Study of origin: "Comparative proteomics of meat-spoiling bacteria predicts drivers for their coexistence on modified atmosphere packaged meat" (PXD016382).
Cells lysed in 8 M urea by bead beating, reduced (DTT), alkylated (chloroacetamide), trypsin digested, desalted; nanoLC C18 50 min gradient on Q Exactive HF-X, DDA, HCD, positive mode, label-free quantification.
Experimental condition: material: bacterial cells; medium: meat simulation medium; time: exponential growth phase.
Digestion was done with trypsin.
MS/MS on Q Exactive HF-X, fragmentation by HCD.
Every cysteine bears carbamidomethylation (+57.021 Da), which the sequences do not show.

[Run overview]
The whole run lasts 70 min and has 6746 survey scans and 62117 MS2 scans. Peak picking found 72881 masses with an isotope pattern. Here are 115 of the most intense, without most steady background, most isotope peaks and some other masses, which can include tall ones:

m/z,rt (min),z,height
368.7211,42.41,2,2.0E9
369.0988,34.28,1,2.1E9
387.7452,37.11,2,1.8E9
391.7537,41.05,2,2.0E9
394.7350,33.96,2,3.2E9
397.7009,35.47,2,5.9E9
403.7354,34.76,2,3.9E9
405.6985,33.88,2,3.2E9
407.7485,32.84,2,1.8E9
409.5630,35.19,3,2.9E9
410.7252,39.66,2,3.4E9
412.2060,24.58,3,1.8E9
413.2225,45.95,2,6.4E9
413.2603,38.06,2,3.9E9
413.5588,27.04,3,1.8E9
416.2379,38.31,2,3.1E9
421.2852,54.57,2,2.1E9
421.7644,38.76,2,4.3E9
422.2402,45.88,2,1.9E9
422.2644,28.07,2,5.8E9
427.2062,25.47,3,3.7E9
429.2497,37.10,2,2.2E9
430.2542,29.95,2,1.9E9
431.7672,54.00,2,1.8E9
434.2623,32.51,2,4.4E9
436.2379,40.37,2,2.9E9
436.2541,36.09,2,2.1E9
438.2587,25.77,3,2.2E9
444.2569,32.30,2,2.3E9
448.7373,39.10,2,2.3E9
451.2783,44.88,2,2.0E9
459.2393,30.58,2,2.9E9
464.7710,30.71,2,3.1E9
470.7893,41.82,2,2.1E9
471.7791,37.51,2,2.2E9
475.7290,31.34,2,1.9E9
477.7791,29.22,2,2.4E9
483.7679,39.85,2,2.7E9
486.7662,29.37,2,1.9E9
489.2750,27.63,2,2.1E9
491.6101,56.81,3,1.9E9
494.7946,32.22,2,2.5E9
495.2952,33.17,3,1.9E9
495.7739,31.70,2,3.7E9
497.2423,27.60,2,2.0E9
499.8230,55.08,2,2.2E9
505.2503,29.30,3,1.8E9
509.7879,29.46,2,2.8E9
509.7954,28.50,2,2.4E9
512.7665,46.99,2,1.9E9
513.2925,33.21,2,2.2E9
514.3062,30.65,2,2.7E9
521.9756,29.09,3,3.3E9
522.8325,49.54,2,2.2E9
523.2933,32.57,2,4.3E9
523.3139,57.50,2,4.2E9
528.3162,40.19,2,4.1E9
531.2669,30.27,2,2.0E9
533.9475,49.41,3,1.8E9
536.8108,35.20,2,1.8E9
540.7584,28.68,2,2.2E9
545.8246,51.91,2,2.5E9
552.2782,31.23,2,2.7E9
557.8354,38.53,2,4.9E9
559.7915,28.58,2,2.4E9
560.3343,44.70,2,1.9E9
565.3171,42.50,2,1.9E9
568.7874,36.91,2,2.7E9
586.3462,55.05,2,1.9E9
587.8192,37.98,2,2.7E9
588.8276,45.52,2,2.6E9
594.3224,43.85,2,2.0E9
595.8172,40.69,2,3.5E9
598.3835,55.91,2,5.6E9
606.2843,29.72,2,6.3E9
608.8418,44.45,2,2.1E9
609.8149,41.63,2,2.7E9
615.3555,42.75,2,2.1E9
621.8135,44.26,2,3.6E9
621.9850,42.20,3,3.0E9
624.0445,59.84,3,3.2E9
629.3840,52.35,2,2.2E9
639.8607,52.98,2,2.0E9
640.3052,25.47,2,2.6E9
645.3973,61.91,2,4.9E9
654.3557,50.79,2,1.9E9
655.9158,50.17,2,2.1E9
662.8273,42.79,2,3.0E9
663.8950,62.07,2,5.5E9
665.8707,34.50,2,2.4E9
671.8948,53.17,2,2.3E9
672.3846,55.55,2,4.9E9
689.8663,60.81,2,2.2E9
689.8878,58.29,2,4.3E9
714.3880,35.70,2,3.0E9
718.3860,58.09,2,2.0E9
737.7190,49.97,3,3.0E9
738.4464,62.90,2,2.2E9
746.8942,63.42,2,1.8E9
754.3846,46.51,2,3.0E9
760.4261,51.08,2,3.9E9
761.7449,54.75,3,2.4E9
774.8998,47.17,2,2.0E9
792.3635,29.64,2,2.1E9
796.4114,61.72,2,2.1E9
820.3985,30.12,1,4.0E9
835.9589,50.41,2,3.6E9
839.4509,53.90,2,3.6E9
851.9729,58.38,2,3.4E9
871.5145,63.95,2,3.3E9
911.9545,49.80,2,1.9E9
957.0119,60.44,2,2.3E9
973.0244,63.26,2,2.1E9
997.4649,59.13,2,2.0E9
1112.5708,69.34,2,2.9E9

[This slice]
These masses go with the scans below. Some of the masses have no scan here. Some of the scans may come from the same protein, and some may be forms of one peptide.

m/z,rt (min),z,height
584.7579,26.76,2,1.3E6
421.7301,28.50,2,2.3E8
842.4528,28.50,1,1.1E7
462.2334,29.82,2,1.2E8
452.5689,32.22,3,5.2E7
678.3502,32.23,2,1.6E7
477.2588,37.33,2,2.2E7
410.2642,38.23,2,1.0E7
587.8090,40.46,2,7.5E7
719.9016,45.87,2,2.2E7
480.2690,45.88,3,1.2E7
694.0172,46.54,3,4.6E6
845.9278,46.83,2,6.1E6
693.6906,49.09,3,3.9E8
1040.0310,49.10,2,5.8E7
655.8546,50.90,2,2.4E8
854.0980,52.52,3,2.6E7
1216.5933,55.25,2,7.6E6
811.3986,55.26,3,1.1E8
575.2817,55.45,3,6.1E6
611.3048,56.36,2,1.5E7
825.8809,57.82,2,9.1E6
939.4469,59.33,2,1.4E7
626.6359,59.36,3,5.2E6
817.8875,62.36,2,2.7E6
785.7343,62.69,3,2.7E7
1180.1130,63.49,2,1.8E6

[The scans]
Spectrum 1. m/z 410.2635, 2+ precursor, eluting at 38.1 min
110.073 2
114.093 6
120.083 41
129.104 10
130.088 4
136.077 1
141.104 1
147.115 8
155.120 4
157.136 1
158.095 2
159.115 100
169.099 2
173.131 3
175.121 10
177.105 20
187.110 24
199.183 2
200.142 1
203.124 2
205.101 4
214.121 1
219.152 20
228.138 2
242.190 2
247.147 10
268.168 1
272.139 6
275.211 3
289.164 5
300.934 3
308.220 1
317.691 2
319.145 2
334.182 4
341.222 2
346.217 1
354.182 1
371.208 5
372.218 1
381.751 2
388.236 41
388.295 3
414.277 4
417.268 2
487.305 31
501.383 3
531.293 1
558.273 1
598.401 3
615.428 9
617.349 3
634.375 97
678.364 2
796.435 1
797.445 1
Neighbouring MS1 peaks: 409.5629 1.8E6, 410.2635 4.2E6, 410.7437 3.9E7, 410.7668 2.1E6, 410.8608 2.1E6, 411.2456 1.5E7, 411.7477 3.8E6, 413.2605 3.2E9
Annotated peaks: imm. F (120.083), y1-H2O (129.104), y1-NH3 (130.088), y1 (147.115), a2 (177.105), b2 (205.101), y2 (275.211), y5²⁺ (308.220), b3 (319.145), y6²⁺ (381.751), y3 (388.295), y4 (501.383), y5-NH3 (598.401), y5 (615.428)
Candidate sequences:
1) GFNLLKK [high]
From: Helix-turn-helix transcriptional regulator (CKN69_05805, A0A2R8A313)

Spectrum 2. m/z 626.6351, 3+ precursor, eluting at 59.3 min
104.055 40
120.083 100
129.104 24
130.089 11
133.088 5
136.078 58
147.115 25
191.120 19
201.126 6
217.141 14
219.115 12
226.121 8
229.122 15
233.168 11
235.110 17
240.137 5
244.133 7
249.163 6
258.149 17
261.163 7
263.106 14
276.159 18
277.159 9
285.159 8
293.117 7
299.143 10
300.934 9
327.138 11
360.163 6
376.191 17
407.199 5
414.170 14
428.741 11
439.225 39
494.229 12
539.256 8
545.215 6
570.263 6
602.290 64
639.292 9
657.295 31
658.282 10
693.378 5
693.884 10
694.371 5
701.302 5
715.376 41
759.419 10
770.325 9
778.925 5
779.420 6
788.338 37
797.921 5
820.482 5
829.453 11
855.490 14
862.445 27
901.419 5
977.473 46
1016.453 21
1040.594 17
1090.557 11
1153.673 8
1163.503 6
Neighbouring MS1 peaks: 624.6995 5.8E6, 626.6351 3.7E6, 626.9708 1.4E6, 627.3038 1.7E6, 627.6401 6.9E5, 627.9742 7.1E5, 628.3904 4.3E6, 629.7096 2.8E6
Annotated peaks: imm. M (104.055), imm. F (120.083), y1-H2O (129.104), y1-NH3 (130.089), imm. Y (136.078), y1 (147.115), int(LD-CO) (201.126), b2-H2O (226.121), int(LD) (229.122), int(FL-CO) (233.168), int(DF-CO) (235.110), b2 (244.133), int(LY-CO) (249.163), y2-H2O (258.149), int(FL) (261.163), int(DF) (263.106), y2 (276.159), int(LY) (277.159), int(YE) (293.117), int(YY-CO) (299.143), int(YY) (327.138), int(MLD) (360.163), int(LDF) (376.191), int(SYY) (414.170), y3 (439.225), b4 (494.229), int(DFLY) (539.256), int(SYYM) (545.215), y4 (602.290), b5-H2O (639.292), b5 (657.295), y5 (715.376), b6-H2O (770.325), b6 (788.338), y6 (862.445), b7 (901.419), y7 (977.473), b8 (1016.453), y8 (1090.557)
Candidate sequences:
1) DKSYYMLDFLYYEK [high]
From: Helix-turn-helix transcriptional regulator (CKN69_05805, A0A2R8A313)

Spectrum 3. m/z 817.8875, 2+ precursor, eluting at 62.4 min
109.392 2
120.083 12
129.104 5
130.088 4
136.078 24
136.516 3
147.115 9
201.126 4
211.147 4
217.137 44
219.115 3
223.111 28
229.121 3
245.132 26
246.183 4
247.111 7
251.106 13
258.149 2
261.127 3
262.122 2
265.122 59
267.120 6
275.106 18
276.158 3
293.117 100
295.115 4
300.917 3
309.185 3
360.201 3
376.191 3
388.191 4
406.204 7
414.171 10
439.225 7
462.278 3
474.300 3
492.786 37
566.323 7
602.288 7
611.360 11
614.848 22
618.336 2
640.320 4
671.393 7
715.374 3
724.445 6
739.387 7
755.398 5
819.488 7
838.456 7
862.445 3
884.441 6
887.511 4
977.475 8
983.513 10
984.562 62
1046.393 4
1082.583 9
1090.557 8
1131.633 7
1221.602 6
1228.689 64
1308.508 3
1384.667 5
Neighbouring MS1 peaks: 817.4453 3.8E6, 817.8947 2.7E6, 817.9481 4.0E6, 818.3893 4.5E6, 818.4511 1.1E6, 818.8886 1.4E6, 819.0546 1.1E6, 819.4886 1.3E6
Relative to scan 2, this peptide measures about 243.12 Da lighter. Recurring here: that scan's y1, y2, y3, y4, y5, y6, y7 and y8. Moved by the same mass: that scan's b4 to 251.106 (b2 here), b5 to 414.171 (b3 here).
Annotated peaks: imm. F (120.083), y1-H2O (129.104), y1-NH3 (130.088), imm. Y (136.078), y1 (147.115), a2 (223.111), b2 (251.106), y2-H2O (258.149), y2 (276.158), b3 (414.171), y3 (439.225), y4 (602.288), y5 (715.374), y6 (862.445), y7 (977.475), y8 (1090.557), y9 (1221.602), y10 (1384.667)
Candidate sequences:
1) SYYMLDFLYYEK [high]
From: Helix-turn-helix transcriptional regulator (CKN69_05805, A0A2R8A313)

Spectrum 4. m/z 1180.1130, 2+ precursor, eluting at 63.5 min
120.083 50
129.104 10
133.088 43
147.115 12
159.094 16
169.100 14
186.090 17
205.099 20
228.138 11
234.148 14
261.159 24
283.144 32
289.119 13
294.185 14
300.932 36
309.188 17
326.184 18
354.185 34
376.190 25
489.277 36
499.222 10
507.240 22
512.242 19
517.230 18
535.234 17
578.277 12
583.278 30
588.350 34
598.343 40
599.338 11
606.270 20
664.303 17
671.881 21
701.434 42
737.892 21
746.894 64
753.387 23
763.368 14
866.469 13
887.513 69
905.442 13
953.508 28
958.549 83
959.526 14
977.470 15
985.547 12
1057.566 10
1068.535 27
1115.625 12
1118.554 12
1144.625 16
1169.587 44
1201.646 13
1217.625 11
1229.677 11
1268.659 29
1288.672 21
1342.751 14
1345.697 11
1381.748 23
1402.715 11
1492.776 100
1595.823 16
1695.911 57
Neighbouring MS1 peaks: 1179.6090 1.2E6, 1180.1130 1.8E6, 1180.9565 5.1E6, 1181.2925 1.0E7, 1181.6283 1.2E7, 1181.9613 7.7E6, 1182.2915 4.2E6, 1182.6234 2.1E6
Annotated peaks: imm. F (120.083), y1-H2O (129.104), y1 (147.115), y2 (234.148), b3 (289.119), int(LDF) (376.190), b5-H2O (499.222), y4 (512.242), b5 (517.230), y5 (583.278), b6 (664.303), y7 (753.387), b7 (763.368), y8 (866.469), y9 (953.508), b9 (977.470), y10 (1068.535), y11 (1169.587), y12 (1268.659), y13 (1381.748), y15 (1595.823)
Candidate sequences:
1) SSNLDFVDVLVTN(deam)SIGIAYDSK via the M+1 peak [fairly high]
From: Helix-turn-helix transcriptional regulator (CKN69_05805, A0A2R8A313)

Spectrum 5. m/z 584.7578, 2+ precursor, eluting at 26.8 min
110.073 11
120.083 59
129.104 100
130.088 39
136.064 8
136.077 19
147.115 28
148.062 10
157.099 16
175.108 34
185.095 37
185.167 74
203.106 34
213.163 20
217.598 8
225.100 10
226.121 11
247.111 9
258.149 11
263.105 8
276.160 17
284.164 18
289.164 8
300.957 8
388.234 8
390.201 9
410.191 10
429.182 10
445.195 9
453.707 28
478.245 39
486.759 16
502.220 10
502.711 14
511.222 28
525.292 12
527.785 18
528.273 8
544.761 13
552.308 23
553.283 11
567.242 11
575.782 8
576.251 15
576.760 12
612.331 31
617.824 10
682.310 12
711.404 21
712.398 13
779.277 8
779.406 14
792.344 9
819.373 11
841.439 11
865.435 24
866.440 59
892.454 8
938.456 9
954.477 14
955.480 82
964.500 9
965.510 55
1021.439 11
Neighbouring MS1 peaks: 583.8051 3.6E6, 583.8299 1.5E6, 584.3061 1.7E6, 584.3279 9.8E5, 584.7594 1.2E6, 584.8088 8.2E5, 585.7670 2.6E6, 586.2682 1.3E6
Annotated peaks: no assignments
Candidate sequences: unidentified

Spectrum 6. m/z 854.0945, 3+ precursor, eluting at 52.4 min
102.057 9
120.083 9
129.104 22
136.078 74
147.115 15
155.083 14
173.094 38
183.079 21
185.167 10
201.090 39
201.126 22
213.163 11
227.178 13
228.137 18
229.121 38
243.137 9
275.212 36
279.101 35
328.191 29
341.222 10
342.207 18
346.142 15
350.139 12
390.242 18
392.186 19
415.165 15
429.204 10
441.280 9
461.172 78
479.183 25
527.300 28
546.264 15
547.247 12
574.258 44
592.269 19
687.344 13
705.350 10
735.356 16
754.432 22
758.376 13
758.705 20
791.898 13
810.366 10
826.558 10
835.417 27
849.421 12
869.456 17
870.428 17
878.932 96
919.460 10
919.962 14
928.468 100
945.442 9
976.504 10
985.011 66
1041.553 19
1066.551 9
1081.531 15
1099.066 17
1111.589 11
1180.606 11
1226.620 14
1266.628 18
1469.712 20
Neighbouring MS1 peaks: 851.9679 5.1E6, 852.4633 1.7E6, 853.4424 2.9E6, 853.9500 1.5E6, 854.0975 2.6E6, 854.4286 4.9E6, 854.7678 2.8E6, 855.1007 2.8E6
Annotated peaks: a1 (102.057), y1-H2O (129.104), imm. Y (136.078), y1 (147.115), a2 (173.094), b2-H2O (183.079), int(LV-CO) (185.167), b2 (201.090), int(SI) (201.126), int(LV) (213.163), int(LL) (227.178), int(IN) (228.137), int(DL) (229.121), int(EL) (243.137), y2 (275.212), int(YD) (279.101), int(DLL) (342.207), b3-H2O (346.142), int(AYD) (350.139), y3 (390.242), int(YDL) (392.186), b4-H2O (461.172), b4 (479.183), y4 (527.300), b5-H2O (574.258), b5 (592.269), b6-H2O (687.344), b6 (705.350), y12²⁺ (735.356), y6 (754.432), y13²⁺ (791.898), y14²⁺ (835.417), y7 (869.456), y15-NH3²⁺ (870.428), y15²⁺ (878.932), y16-H2O²⁺ (919.460), y16-NH3²⁺ (919.962), y16²⁺ (928.468), y17-NH3²⁺ (976.504), y17²⁺ (985.011), y18²⁺ (1041.553), y19²⁺ (1099.066), y9 (1111.589), y20²⁺ (1180.606), y10 (1226.620), y12 (1469.712)
Candidate sequences:
1) EAYDLLVSSINEDELDNIHDKK [high]
From: Helix-turn-helix transcriptional regulator (CKN69_05805, A0A2R8A313)

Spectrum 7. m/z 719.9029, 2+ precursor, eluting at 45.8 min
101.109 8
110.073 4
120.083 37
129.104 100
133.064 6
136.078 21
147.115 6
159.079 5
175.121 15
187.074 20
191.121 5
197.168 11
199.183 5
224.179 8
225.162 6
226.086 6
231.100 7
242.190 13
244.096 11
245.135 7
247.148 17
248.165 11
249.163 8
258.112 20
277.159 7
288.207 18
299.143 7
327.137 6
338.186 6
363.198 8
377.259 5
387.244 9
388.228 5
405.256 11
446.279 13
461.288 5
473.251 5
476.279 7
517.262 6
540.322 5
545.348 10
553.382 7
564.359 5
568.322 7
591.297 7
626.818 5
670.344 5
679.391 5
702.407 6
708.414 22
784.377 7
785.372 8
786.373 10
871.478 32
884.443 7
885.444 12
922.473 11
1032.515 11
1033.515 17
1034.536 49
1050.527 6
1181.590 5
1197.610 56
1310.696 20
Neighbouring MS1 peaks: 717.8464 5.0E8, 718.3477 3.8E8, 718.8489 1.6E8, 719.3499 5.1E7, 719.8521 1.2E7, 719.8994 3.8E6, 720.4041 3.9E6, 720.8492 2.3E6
Annotated peaks: a1 (101.109), imm. Y (136.078), y1 (175.121), b2-H2O (224.179), b2-NH3 (225.162), b2 (242.190), int(LY-CO) (249.163), int(LY) (277.159), int(YY-CO) (299.143), int(YY) (327.137), a3 (377.259), b3-H2O (387.244), b3-NH3 (388.228), b3 (405.256), y4 (446.279), b8-NH3²⁺ (517.262), a4 (540.322), y5 (545.348), b4 (568.322), y6 (708.414), y7 (871.478), b8-NH3 (1033.515), y8 (1034.536), y9 (1197.610), y10 (1310.696)
Candidate sequences:
1) KLYYYYVGITR [high]
From: Helix-turn-helix transcriptional regulator (CKN69_05805, A0A2R8A313)

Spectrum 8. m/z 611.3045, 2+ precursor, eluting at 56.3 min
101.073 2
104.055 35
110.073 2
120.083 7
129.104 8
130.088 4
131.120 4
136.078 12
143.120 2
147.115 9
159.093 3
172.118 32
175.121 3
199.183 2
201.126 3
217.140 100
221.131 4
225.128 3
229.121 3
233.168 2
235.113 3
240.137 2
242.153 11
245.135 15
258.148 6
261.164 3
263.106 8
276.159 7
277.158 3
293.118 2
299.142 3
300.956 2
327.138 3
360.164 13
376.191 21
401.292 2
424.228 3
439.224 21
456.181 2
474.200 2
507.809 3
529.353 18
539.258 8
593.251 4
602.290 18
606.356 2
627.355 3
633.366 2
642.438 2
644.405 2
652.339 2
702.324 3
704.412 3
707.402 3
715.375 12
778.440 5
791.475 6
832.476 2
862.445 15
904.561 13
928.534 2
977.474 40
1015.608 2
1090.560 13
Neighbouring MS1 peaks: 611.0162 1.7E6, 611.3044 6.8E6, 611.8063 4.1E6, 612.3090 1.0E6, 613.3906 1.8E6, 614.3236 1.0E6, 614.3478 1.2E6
Against scan 3, this peptide measures about 413.17 Da lighter. Shared peaks include that scan's y1, y2, y3, y4, y5, y6, y7 and y8.
Annotated peaks: imm. M (104.055), imm. F (120.083), y1-H2O (129.104), y1-NH3 (130.088), imm. Y (136.078), y1 (147.115), int(LD-CO) (201.126), a2 (217.140), int(LD) (229.121), int(FL-CO) (233.168), int(DF-CO) (235.113), b2 (245.135), y2-H2O (258.148), int(FL) (261.164), int(DF) (263.106), y2 (276.159), int(LY) (277.158), int(YE) (293.118), int(YY-CO) (299.142), int(YY) (327.138), b3 (360.164), int(LDF) (376.191), int(FLY) (424.228), y3 (439.224), int(YYE) (456.181), int(DFLY) (539.258), y4 (602.290), y5 (715.375), y6 (862.445), y7 (977.474), y8 (1090.560)
Candidate sequences:
1) MLDFLYYEK [high]
From: Helix-turn-helix transcriptional regulator (CKN69_05805, A0A2R8A313)

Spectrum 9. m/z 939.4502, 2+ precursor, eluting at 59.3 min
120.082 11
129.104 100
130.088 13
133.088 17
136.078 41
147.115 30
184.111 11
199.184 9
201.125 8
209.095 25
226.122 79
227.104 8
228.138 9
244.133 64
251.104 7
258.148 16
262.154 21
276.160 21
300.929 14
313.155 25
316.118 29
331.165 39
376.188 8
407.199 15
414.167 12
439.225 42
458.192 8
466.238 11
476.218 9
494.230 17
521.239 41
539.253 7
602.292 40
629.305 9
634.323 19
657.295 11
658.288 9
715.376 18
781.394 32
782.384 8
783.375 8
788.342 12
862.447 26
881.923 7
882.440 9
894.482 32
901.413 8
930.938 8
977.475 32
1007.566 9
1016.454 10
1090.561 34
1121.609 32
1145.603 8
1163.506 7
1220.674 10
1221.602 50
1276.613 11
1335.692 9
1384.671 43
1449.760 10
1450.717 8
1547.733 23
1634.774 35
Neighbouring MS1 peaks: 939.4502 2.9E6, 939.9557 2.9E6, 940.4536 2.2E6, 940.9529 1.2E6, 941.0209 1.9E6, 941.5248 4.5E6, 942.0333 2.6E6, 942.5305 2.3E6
Same neutral mass as scan 2, at another charge and at about the same time. Shared peaks include scan 2's y1, y2, y3, y4, y5, y6, y7 and y8.
Annotated peaks: imm. F (120.082), y1-H2O (129.104), y1-NH3 (130.088), imm. Y (136.078), y1 (147.115), b2-H2O (226.122), b2-NH3 (227.104), b2 (244.133), int(SY) (251.104), y2-H2O (258.148), y2 (276.160), b3-H2O (313.155), b3 (331.165), y3 (439.225), a4 (466.238), b4-H2O (476.218), b4 (494.230), y4 (602.292), a5 (629.305), b5 (657.295), y5 (715.376), b6 (788.342), y6 (862.447), p-NH3²⁺ (930.938), y7 (977.475), b8 (1016.454), y8 (1090.561), y9 (1221.602), b10 (1276.613), y10 (1384.671), y11 (1547.733), y12 (1634.774)
Candidate sequences:
1) DKSYYMLDFLYYEK [high]
From: Helix-turn-helix transcriptional regulator (CKN69_05805, A0A2R8A313)
Likely co-fragmented peptide: AEDLNDVNILFIGSDSR, charge 2, m/z 939.48; its peaks: y2 (262.154), b3 (316.118), y5 (521.239), y6 (634.323), y7 (781.394), y8 (894.482), y9 (1007.566), y10 (1121.609), y11 (1220.674), y13 (1449.760)

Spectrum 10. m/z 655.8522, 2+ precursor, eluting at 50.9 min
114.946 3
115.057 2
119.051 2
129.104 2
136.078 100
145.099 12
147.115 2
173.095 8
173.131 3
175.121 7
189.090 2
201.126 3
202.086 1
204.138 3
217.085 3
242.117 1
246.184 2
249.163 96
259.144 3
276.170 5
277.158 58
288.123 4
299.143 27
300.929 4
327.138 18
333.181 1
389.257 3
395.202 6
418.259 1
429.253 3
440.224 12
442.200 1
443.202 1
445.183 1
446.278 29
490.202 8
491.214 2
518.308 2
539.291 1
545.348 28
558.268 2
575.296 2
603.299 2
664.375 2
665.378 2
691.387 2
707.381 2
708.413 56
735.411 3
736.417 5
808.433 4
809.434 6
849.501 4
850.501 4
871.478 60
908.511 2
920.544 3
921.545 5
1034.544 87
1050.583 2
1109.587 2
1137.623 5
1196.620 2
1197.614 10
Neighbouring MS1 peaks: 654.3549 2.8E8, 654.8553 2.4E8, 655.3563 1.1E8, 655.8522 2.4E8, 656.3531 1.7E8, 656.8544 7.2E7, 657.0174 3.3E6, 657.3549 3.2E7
Relative to scan 7, this peptide measures about 128.10 Da lighter. Shared peaks include scan 7's y1, y4, y5, y6, y7, y8 and y9. Moved by the same mass: scan 7's b3 to 277.158 (b2 here), b4 to 440.224 (b3 here).
Annotated peaks: imm. Y (136.078), y1 (175.121), a2 (249.163), y2 (276.170), b2 (277.158), int(YY-CO) (299.143), int(YY) (327.138), y3 (389.257), y4-NH3 (429.253), b3 (440.224), y4 (446.278), int(YYY) (490.202), y5 (545.348), y6-NH3 (691.387), y6 (708.413), y7 (871.478), y8 (1034.544), y9 (1197.614)
Candidate sequences:
1) LYYYYVGITR [high]
From: Helix-turn-helix transcriptional regulator (CKN69_05805, A0A2R8A313)

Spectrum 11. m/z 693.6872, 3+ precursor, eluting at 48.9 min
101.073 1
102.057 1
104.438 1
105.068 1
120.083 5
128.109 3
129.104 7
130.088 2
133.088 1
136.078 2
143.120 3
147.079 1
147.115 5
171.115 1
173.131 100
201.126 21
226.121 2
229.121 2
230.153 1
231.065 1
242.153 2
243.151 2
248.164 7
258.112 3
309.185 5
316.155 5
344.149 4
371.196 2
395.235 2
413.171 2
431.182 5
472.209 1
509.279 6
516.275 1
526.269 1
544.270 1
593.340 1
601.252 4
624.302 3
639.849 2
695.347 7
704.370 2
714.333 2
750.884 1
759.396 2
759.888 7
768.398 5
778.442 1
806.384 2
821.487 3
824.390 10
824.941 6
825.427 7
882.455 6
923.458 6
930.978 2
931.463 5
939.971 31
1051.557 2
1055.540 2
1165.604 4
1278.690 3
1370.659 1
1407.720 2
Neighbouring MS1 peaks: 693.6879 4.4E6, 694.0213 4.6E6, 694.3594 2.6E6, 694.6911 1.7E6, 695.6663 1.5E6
Annotated peaks: imm. Q (101.073), imm. E (102.057), imm. F (120.083), y1-H2O (129.104), y1-NH3 (130.088), y1 (147.115), a2 (173.131), b2 (201.126), int(ID) (229.121), y2-H2O (230.153), int(DD) (231.065), int(IQ) (242.153), y2 (248.164), int(QE) (258.112), b3 (316.155), int(IDD) (344.149), int(IQE) (371.196), y3 (395.235), b4-H2O (413.171), b4 (431.182), int(DDIQ) (472.209), y4 (509.279), a5 (516.275), b5 (544.270), y5 (624.302), y11²⁺ (639.849), y6 (695.347), y12²⁺ (704.370), y13-H2O²⁺ (759.396), y13-NH3²⁺ (759.888), y13²⁺ (768.398), y7-H2O (806.384), y7 (824.390), y14²⁺ (824.941), y15²⁺ (882.455), y8 (923.458), y16-NH3²⁺ (931.463), y16²⁺ (939.971), y9 (1051.557), y10 (1165.604), y11 (1278.690), y12 (1407.720)
Candidate sequences:
1) SIDDIQELNKVEADNFTK [high]
From: Helix-turn-helix transcriptional regulator (CKN69_05805, A0A2R8A313)

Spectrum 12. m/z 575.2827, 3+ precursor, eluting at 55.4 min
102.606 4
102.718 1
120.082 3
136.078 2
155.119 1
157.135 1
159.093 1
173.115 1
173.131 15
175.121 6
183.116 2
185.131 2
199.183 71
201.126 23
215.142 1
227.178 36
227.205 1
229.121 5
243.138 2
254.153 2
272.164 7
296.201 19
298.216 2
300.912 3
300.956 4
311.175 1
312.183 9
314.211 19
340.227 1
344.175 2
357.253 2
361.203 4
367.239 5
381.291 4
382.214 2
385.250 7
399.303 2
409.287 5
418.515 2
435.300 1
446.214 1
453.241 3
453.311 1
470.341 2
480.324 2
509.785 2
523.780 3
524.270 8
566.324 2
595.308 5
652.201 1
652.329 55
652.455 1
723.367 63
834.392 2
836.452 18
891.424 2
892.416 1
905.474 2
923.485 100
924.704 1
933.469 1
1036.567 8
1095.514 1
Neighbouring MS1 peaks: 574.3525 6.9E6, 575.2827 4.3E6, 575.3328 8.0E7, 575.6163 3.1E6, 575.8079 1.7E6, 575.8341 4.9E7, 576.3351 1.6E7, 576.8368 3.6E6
Annotated peaks: no assignments
Candidate sequences: no confident match

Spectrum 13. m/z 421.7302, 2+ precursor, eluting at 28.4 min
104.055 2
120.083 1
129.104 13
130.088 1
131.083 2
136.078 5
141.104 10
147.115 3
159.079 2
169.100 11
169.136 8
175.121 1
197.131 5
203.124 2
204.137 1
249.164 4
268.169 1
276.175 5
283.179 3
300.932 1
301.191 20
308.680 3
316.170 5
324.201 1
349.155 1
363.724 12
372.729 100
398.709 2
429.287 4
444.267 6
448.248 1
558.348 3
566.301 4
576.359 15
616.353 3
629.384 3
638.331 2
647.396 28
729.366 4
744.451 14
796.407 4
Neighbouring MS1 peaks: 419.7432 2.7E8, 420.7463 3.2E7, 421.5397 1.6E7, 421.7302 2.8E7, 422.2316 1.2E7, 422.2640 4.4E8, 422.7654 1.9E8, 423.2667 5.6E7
Annotated peaks: y1-NH3 (130.088), imm. Y (136.078), y1 (147.115), a2 (249.164), y5 (566.301), y6 (729.366)
Candidate sequences:
1) IYYNAAK [fairly high]
From: Helix-turn-helix transcriptional regulator (CKN69_05805, A0A2R8A313)

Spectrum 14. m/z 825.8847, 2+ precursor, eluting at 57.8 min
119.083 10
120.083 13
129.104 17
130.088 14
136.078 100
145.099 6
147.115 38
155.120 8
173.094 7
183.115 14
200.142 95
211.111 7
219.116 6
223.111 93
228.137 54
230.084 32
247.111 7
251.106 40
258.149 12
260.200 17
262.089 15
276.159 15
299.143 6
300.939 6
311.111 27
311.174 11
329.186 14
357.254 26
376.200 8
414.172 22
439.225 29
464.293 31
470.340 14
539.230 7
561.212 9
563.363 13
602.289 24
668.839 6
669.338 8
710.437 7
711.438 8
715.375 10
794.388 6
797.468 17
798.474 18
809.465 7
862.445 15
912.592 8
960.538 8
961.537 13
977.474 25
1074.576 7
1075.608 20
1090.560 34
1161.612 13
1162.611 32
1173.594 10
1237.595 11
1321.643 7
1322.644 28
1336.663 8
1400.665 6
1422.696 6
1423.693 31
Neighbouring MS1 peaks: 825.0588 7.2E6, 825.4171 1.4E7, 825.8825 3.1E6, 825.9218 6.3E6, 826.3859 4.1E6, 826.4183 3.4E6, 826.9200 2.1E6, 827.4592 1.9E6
Against scan 3, the neutral mass is about 15.99 Da heavier. Shared peaks include that scan's y1, y2, y3, y4, y5, y6, y7 and y8. Moved by the same mass: scan 3's y9 to 1237.595, y10 to 1400.665.
Annotated peaks: imm. F (120.083), y1-H2O (129.104), y1-NH3 (130.088), imm. Y (136.078), y1 (147.115), a2 (223.111), b2 (251.106), y2-H2O (258.149), y2 (276.159), int(YM(ox)) (311.111), b3 (414.172), y3 (439.225), b4 (561.212), y4 (602.289), y5 (715.375), y6 (862.445), y7 (977.474), y8 (1090.560), y9-CH4SO (1173.594), y9 (1237.595), y10-CH4SO (1336.663), y10 (1400.665)
Candidate sequences:
1) SYYM(ox)LDFLYYEK [high]
From: Helix-turn-helix transcriptional regulator (CKN69_05805, A0A2R8A313)
Likely co-fragmented peptide: NLTCSNYSFVGFLK, charge 2, m/z 825.42; its peaks: b2 (228.137), y2 (260.200), b3 (329.186), y4 (464.293), y5 (563.363), y6 (710.437), y7 (797.468), y8 (960.538), y9 (1074.576), y10 (1161.612), y11 (1321.643), y12 (1422.696)

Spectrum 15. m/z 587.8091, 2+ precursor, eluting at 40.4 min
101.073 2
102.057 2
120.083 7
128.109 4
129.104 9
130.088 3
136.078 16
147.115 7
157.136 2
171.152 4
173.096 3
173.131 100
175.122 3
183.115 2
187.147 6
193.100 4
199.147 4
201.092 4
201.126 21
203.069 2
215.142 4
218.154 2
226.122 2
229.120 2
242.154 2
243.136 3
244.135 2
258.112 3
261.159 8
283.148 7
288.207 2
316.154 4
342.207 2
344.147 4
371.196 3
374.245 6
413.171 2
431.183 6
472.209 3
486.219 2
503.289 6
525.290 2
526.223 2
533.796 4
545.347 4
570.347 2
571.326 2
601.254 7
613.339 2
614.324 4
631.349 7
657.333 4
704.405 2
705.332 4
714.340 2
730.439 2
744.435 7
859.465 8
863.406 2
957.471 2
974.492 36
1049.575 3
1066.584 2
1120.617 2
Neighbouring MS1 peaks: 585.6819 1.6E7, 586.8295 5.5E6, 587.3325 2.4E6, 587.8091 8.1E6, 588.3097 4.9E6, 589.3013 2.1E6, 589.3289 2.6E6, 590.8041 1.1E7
Compared with scan 11, this peptide measures about 904.44 Da lighter. Recurring here: that scan's b2, b3, b4 and y1. Shifted by that mass: scan 11's y11 to 374.245 (y3 here), y12 to 503.289 (y4 here).
Annotated peaks: imm. Q (101.073), imm. E (102.057), y1-H2O (129.104), y1-NH3 (130.088), y1 (147.115), a2 (173.131), b2-H2O (183.115), b2 (201.126), int(EL-CO) (215.142), int(ID) (229.120), int(IQ) (242.154), int(EL) (243.136), y2-NH3 (244.135), int(QE) (258.112), y2 (261.159), b3 (316.154), int(IDD) (344.147), int(IQE) (371.196), y3 (374.245), b4-H2O (413.171), b4 (431.183), int(DDIQ) (472.209), y4 (503.289), y5-H2O (613.339), y5-NH3 (614.324), y5 (631.349), y6 (744.435), y7 (859.465), y8-NH3 (957.471), y8 (974.492)
Candidate sequences:
1) SIDDIQELNK [high]
From: Helix-turn-helix transcriptional regulator (CKN69_05805, A0A2R8A313)

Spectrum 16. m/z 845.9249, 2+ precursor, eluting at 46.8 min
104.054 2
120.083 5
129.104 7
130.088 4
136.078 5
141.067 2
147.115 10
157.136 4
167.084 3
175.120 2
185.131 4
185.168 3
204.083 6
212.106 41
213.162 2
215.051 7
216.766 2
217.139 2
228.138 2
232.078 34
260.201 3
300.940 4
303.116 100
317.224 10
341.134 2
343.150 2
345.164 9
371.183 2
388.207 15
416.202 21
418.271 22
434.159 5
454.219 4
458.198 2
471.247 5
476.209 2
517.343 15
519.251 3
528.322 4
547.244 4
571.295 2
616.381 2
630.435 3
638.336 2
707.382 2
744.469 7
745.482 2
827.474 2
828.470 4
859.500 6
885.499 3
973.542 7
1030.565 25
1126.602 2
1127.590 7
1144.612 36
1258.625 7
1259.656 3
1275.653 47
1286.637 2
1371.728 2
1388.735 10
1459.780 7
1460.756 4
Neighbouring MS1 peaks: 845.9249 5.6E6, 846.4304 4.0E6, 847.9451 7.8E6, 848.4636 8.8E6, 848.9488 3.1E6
Annotated peaks: imm. M (104.054), y1-H2O (129.104), y1-NH3 (130.088), y1 (147.115), int(AI-CO) (157.136), int(AI) (185.131), int(IV-CO) (185.168), a2 (204.083), int(IV) (213.162), int(NI) (228.138), b2 (232.078), y2 (260.201), b3 (303.116), y3 (317.224), int(CAI) (345.164), a4 (388.207), b4 (416.202), y4 (418.271), int(CAIM) (476.209), y5 (517.343), a5 (519.251), b5 (547.244), y12²⁺ (638.336), y7 (744.469), y8 (859.500), y9 (973.542), y10 (1030.565), y11-H2O (1126.602), y11-NH3 (1127.590), y11 (1144.612), y12-NH3 (1258.625), y12 (1275.653), y13 (1388.735), y14 (1459.780)
Candidate sequences:
1) ACAIMNGNDNIVTGIK [high]
From: Helix-turn-helix transcriptional regulator (CKN69_05805, A0A2R8A313)

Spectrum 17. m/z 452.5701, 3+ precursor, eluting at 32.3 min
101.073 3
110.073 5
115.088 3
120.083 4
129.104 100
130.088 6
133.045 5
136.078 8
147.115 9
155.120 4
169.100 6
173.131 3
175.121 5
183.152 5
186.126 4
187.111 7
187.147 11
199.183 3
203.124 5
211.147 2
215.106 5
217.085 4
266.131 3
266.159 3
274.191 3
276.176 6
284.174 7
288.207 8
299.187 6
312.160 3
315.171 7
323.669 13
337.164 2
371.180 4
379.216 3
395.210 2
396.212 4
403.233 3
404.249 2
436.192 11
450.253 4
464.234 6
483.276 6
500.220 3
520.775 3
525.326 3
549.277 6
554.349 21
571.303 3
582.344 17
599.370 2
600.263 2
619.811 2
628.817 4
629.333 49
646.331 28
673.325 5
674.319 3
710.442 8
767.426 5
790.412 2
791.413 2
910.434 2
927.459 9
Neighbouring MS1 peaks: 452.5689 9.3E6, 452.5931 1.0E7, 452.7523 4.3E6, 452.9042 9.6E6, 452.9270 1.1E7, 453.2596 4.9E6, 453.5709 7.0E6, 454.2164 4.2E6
Annotated peaks: imm. Q (101.073), imm. H (110.073), y1-H2O (129.104), y1-NH3 (130.088), imm. C(cam) (133.045), y1 (147.115), a2 (187.111), b2 (215.106), y2 (284.174), y3-NH3 (395.210), y7²⁺ (464.234), y8²⁺ (520.775), y4 (525.326), y9²⁺ (571.303), y10-H2O²⁺ (619.811), y10²⁺ (628.817), y6 (767.426), y7-NH3 (910.434), y7 (927.459)
Candidate sequences:
1) VDTLCNQLQHK [high]
From: Helix-turn-helix transcriptional regulator (CKN69_05805, A0A2R8A313)

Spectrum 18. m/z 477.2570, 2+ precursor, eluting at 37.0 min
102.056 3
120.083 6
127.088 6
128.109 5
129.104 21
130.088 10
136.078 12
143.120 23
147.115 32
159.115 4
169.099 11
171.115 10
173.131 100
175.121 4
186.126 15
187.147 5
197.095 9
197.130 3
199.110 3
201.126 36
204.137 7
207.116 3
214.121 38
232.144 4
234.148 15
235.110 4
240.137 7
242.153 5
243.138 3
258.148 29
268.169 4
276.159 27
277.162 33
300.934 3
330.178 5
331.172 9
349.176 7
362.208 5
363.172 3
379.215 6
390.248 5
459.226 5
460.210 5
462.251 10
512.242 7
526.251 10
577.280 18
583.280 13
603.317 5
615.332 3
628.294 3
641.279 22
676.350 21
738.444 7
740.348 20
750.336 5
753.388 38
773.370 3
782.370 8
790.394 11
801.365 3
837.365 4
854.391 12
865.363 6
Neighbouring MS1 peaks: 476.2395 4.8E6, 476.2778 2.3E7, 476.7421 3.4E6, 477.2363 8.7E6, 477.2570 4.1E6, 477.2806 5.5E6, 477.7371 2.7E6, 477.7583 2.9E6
Annotated peaks: y1-H2O (129.104), y1-NH3 (130.088), imm. Y (136.078), y1 (147.115), a2 (173.131), b2 (201.126), y2 (234.148), b3-H2O (240.137), int(GIA) (242.153), b3 (258.148), y3 (349.176), y4 (512.242), y5 (583.280), y7 (753.388)
Candidate sequences:
1) SIGIAYDSK [high]
From: Helix-turn-helix transcriptional regulator (CKN69_05805, A0A2R8A313)

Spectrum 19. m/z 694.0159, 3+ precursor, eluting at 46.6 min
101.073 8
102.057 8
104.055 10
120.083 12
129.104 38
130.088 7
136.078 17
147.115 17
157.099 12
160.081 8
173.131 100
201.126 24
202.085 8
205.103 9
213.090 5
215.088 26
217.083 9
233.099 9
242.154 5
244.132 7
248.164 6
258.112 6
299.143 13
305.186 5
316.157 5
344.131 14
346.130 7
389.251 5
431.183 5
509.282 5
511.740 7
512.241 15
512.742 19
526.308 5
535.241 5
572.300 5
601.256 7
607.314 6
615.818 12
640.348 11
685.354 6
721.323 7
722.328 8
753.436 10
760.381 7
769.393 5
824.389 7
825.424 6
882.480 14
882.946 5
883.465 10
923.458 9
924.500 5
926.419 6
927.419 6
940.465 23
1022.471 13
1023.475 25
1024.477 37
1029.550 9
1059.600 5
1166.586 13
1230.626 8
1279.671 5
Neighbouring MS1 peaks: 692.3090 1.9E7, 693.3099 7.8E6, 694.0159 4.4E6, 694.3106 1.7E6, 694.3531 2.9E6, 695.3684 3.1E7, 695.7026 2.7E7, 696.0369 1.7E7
Relative to scan 11, this peptide measures about 0.99 Da heavier. Shared peaks include scan 11's b2, b3, b4, y1, y2, y4, y7 and y8. Shifted by that mass, divided by the ion's charge: that scan's y10 to 1166.586, y11 to 1279.671, y15²⁺ to 882.946, y16²⁺ to 940.465.
Annotated peaks: imm. Q (101.073), imm. E (102.057), imm. F (120.083), y1-H2O (129.104), y1-NH3 (130.088), y1 (147.115), a2 (173.131), b2 (201.126), y2 (248.164), b3 (316.157), b4 (431.183), y4 (509.282), y13-NH3²⁺ (760.381), y7 (824.389), y15²⁺ (882.946), y8 (923.458), y16²⁺ (940.465), y10 (1166.586), y11 (1279.671)
Candidate sequences:
1) SIDDIQELN(deam)KVEADNFTK [high]
From: Helix-turn-helix transcriptional regulator (CKN69_05805, A0A2R8A313)

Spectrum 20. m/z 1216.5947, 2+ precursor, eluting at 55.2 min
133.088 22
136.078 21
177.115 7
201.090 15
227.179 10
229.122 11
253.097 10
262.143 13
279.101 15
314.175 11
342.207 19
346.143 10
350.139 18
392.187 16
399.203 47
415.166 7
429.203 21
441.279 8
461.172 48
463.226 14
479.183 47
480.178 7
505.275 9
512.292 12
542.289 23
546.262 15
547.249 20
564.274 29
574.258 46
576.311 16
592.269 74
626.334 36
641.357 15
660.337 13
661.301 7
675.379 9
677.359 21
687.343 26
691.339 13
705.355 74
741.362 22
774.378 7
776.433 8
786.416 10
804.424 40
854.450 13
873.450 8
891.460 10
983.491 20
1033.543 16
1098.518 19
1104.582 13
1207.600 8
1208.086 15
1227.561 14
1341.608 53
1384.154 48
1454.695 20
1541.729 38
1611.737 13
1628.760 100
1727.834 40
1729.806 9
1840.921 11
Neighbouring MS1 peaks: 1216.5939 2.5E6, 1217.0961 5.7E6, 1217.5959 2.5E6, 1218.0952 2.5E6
Against scan 6, the neutral mass is about 128.09 Da lighter. Recurring here: that scan's b2, b4, b5 and b6. Shifted by that mass: scan 6's y4 to 399.203 (y3 here), y6 to 626.334 (y5 here), y7 to 741.362 (y6 here), y9 to 983.491 (y8 here), y10 to 1098.518 (y9 here).
Annotated peaks: imm. Y (136.078), b2 (201.090), int(LL) (227.179), int(DL) (229.122), int(HD) (253.097), y2 (262.143), int(YD) (279.101), int(DLL) (342.207), b3-H2O (346.143), int(AYD) (350.139), int(YDL) (392.187), y3 (399.203), int(DLLV) (441.279), b4-H2O (461.172), int(AYDL) (463.226), b4 (479.183), int(YDLL) (505.275), y4 (512.292), a5 (564.274), b5-H2O (574.258), b5 (592.269), y5 (626.334), a6 (677.359), b6-H2O (687.343), b6 (705.355), y6 (741.362), a7 (776.433), b7-H2O (786.416), b7 (804.424), y7 (854.450), b8-H2O (873.450), b8 (891.460), y8 (983.491), y9 (1098.518), p-NH3²⁺ (1208.086), y10 (1227.561), y11 (1341.608), y12 (1454.695), y13 (1541.729), y14-NH3 (1611.737), y14 (1628.760), y15 (1727.834), y16 (1840.921)
Candidate sequences:
1) EAYDLLVSSINEDELDNIHDK [high]
From: Helix-turn-helix transcriptional regulator (CKN69_05805, A0A2R8A313)

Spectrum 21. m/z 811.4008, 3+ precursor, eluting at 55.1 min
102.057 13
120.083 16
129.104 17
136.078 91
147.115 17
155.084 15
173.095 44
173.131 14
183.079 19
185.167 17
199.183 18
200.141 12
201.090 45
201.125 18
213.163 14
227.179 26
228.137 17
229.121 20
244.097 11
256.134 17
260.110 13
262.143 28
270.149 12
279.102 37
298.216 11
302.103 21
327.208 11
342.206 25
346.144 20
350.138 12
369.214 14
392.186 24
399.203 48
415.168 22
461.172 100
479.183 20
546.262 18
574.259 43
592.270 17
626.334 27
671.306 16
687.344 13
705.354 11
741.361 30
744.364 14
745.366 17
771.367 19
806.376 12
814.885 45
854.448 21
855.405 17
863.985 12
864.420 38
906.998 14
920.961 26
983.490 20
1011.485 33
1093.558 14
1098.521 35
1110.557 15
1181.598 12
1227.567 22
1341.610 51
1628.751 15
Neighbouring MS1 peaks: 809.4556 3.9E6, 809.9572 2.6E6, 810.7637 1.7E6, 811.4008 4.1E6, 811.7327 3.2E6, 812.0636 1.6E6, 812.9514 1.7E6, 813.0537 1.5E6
The same neutral mass as scan 20, at another charge and at about the same time. Recurring here: scan 20's y5, y6, y7, y8, y9, y10, y11 and y14.
Annotated peaks: a1 (102.057), y1-H2O (129.104), imm. Y (136.078), y1 (147.115), a2 (173.095), int(SI-CO) (173.131), b2-H2O (183.079), int(LV-CO) (185.167), int(LL-CO) (199.183), int(IN-CO) (200.141), b2 (201.090), int(SI) (201.125), int(LV) (213.163), int(LL) (227.179), int(IN) (228.137), int(DL) (229.121), int(NE) (244.097), y2 (262.143), int(YD) (279.102), int(DLL) (342.206), b3-H2O (346.144), int(AYD) (350.138), int(YDL) (392.186), y3 (399.203), b4-H2O (461.172), b4 (479.183), b5-H2O (574.259), b5 (592.270), y5 (626.334), y11²⁺ (671.306), b6-H2O (687.344), b6 (705.354), y6 (741.361), y13²⁺ (771.367), y14-NH3²⁺ (806.376), y14²⁺ (814.885), y7 (854.448), y15-H2O²⁺ (855.405), y15²⁺ (864.420), y16²⁺ (920.961), y8 (983.490), y9 (1098.521), y10 (1227.567), y11 (1341.610), y14 (1628.751)
Candidate sequences:
1) EAYDLLVSSINEDELDNIHDK [high]
From: Helix-turn-helix transcriptional regulator (CKN69_05805, A0A2R8A313)

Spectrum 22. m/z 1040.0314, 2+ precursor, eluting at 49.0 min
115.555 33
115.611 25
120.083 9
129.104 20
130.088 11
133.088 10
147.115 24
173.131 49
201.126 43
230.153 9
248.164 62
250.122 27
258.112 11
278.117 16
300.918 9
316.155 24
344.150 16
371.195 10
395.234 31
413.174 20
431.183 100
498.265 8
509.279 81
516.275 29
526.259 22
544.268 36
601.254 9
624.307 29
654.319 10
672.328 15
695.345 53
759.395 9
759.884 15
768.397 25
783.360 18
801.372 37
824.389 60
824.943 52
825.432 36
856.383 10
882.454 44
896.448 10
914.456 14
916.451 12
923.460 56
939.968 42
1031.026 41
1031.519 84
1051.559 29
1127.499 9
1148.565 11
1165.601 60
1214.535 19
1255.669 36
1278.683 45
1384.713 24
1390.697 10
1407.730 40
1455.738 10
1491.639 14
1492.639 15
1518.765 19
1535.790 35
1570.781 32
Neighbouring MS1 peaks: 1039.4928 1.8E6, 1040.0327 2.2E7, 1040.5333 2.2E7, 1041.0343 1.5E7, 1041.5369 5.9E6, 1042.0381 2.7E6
Same neutral mass as scan 11, at another charge and at about the same time. The peaks in common include that scan's y9, y10, y11, y12, y13²⁺, y14²⁺, y15²⁺ and y16²⁺.
Annotated peaks: imm. F (120.083), y1-H2O (129.104), y1-NH3 (130.088), y1 (147.115), a2 (173.131), b2 (201.126), y2-H2O (230.153), y2 (248.164), int(QE) (258.112), b3 (316.155), int(IDD) (344.150), int(IQE) (371.195), y3 (395.234), b4-H2O (413.174), b4 (431.183), y4 (509.279), a5 (516.275), b5-H2O (526.259), b5 (544.268), y5 (624.307), b6-H2O (654.319), b6 (672.328), y6 (695.345), y13-H2O²⁺ (759.395), y13-NH3²⁺ (759.884), y13²⁺ (768.397), b7-H2O (783.360), b7 (801.372), y7 (824.389), y14²⁺ (824.943), y15²⁺ (882.454), b8-H2O (896.448), b8 (914.456), b16²⁺ (916.451), y8 (923.460), y16²⁺ (939.968), p-H2O²⁺ (1031.026), p-NH3²⁺ (1031.519), y9 (1051.559), y10-NH3 (1148.565), y10 (1165.601), b11 (1255.669), y11 (1278.683), b12 (1384.713), y12-NH3 (1390.697), y12 (1407.730), b13 (1455.738), y13-NH3 (1518.765), y13 (1535.790), b14 (1570.781)
Candidate sequences:
1) SIDDIQELNKVEADNFTK [high]
From: Helix-turn-helix transcriptional regulator (CKN69_05805, A0A2R8A313)

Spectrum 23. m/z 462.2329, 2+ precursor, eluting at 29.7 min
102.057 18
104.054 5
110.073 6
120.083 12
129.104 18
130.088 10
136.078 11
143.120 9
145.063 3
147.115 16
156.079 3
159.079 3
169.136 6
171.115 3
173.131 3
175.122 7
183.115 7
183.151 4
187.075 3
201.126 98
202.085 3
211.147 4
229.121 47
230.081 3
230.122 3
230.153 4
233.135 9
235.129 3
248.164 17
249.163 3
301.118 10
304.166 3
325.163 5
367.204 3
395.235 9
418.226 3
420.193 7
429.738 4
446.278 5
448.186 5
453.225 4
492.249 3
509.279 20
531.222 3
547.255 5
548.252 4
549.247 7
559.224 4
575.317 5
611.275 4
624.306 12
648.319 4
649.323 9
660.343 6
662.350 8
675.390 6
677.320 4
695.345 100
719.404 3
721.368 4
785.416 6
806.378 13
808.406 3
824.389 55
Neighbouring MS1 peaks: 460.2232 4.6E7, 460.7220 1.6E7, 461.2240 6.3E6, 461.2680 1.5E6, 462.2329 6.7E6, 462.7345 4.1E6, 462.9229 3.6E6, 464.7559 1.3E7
Relative to scan 11, this peptide measures about 1155.59 Da lighter. Shared peaks include that scan's y1, y2, y3, y4, y5, y6 and y7.
Annotated peaks: imm. E (102.057), imm. F (120.083), y1-H2O (129.104), y1-NH3 (130.088), y1 (147.115), int(AD-CO) (159.079), int(AD) (187.075), a2 (201.126), int(DN-CO) (202.085), b2 (229.121), int(DN) (230.081), y2-H2O (230.153), y2 (248.164), int(ADN) (301.118), y3 (395.235), int(ADNF) (448.186), p-H2O²⁺ (453.225), y4-NH3 (492.249), y4 (509.279), y5 (624.306), y6 (695.345), y7-H2O (806.378), y7 (824.389)
Candidate sequences:
1) VEADNFTK [high]
From: Helix-turn-helix transcriptional regulator (CKN69_05805, A0A2R8A313)

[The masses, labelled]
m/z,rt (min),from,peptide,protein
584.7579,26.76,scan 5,unassigned,-
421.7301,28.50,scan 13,IYYNAAK,Helix-turn-helix transcriptional regulator (A0A2R8A313)
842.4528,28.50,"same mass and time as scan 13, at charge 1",IYYNAAK,Helix-turn-helix transcriptional regulator (A0A2R8A313)
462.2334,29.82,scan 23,VEADNFTK,Helix-turn-helix transcriptional regulator (A0A2R8A313)
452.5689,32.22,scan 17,VDTLCNQLQHK,Helix-turn-helix transcriptional regulator (A0A2R8A313)
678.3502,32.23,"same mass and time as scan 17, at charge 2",VDTLCNQLQHK,Helix-turn-helix transcriptional regulator (A0A2R8A313)
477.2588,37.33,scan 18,SIGIAYDSK,Helix-turn-helix transcriptional regulator (A0A2R8A313)
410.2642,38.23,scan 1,GFNLLKK,Helix-turn-helix transcriptional regulator (A0A2R8A313)
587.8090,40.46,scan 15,SIDDIQELNK,Helix-turn-helix transcriptional regulator (A0A2R8A313)
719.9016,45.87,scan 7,KLYYYYVGITR,Helix-turn-helix transcriptional regulator (A0A2R8A313)
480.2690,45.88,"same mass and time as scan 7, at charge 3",KLYYYYVGITR,Helix-turn-helix transcriptional regulator (A0A2R8A313)
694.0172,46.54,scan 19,SIDDIQELN(deam)KVEADNFTK,Helix-turn-helix transcriptional regulator (A0A2R8A313)
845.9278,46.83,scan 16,ACAIMNGNDNIVTGIK,Helix-turn-helix transcriptional regulator (A0A2R8A313)
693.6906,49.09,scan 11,SIDDIQELNKVEADNFTK,Helix-turn-helix transcriptional regulator (A0A2R8A313)
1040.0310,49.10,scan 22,SIDDIQELNKVEADNFTK,Helix-turn-helix transcriptional regulator (A0A2R8A313)
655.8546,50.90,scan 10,LYYYYVGITR,Helix-turn-helix transcriptional regulator (A0A2R8A313)
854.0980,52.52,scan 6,EAYDLLVSSINEDELDNIHDKK,Helix-turn-helix transcriptional regulator (A0A2R8A313)
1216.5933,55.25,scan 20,EAYDLLVSSINEDELDNIHDK,Helix-turn-helix transcriptional regulator (A0A2R8A313)
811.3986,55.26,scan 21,EAYDLLVSSINEDELDNIHDK,Helix-turn-helix transcriptional regulator (A0A2R8A313)
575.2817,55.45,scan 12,unassigned,-
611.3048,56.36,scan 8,MLDFLYYEK,Helix-turn-helix transcriptional regulator (A0A2R8A313)
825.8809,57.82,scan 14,SYYM(ox)LDFLYYEK,Helix-turn-helix transcriptional regulator (A0A2R8A313)
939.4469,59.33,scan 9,DKSYYMLDFLYYEK,Helix-turn-helix transcriptional regulator (A0A2R8A313)
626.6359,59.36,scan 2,DKSYYMLDFLYYEK,Helix-turn-helix transcriptional regulator (A0A2R8A313)
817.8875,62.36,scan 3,SYYMLDFLYYEK,Helix-turn-helix transcriptional regulator (A0A2R8A313)
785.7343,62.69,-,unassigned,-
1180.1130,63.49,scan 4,SSNLDFVDVLVTN(deam)SIGIAYDSK via the M+1 peak,Helix-turn-helix transcriptional regulator (A0A2R8A313)

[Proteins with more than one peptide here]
- Scans 1, 2, 3, 4, 6, 7, 8, 9, 10, 11, 13, 14, 15, 16, 17, 18, 19, 20, 21, 22 and 23: 16 peptides of Helix-turn-helix transcriptional regulator (CKN69_05805, A0A2R8A313). These scans cover residues 78-120, 143-164, 177-194, 198-204, 229-249 and 264-279 of its 292 residues.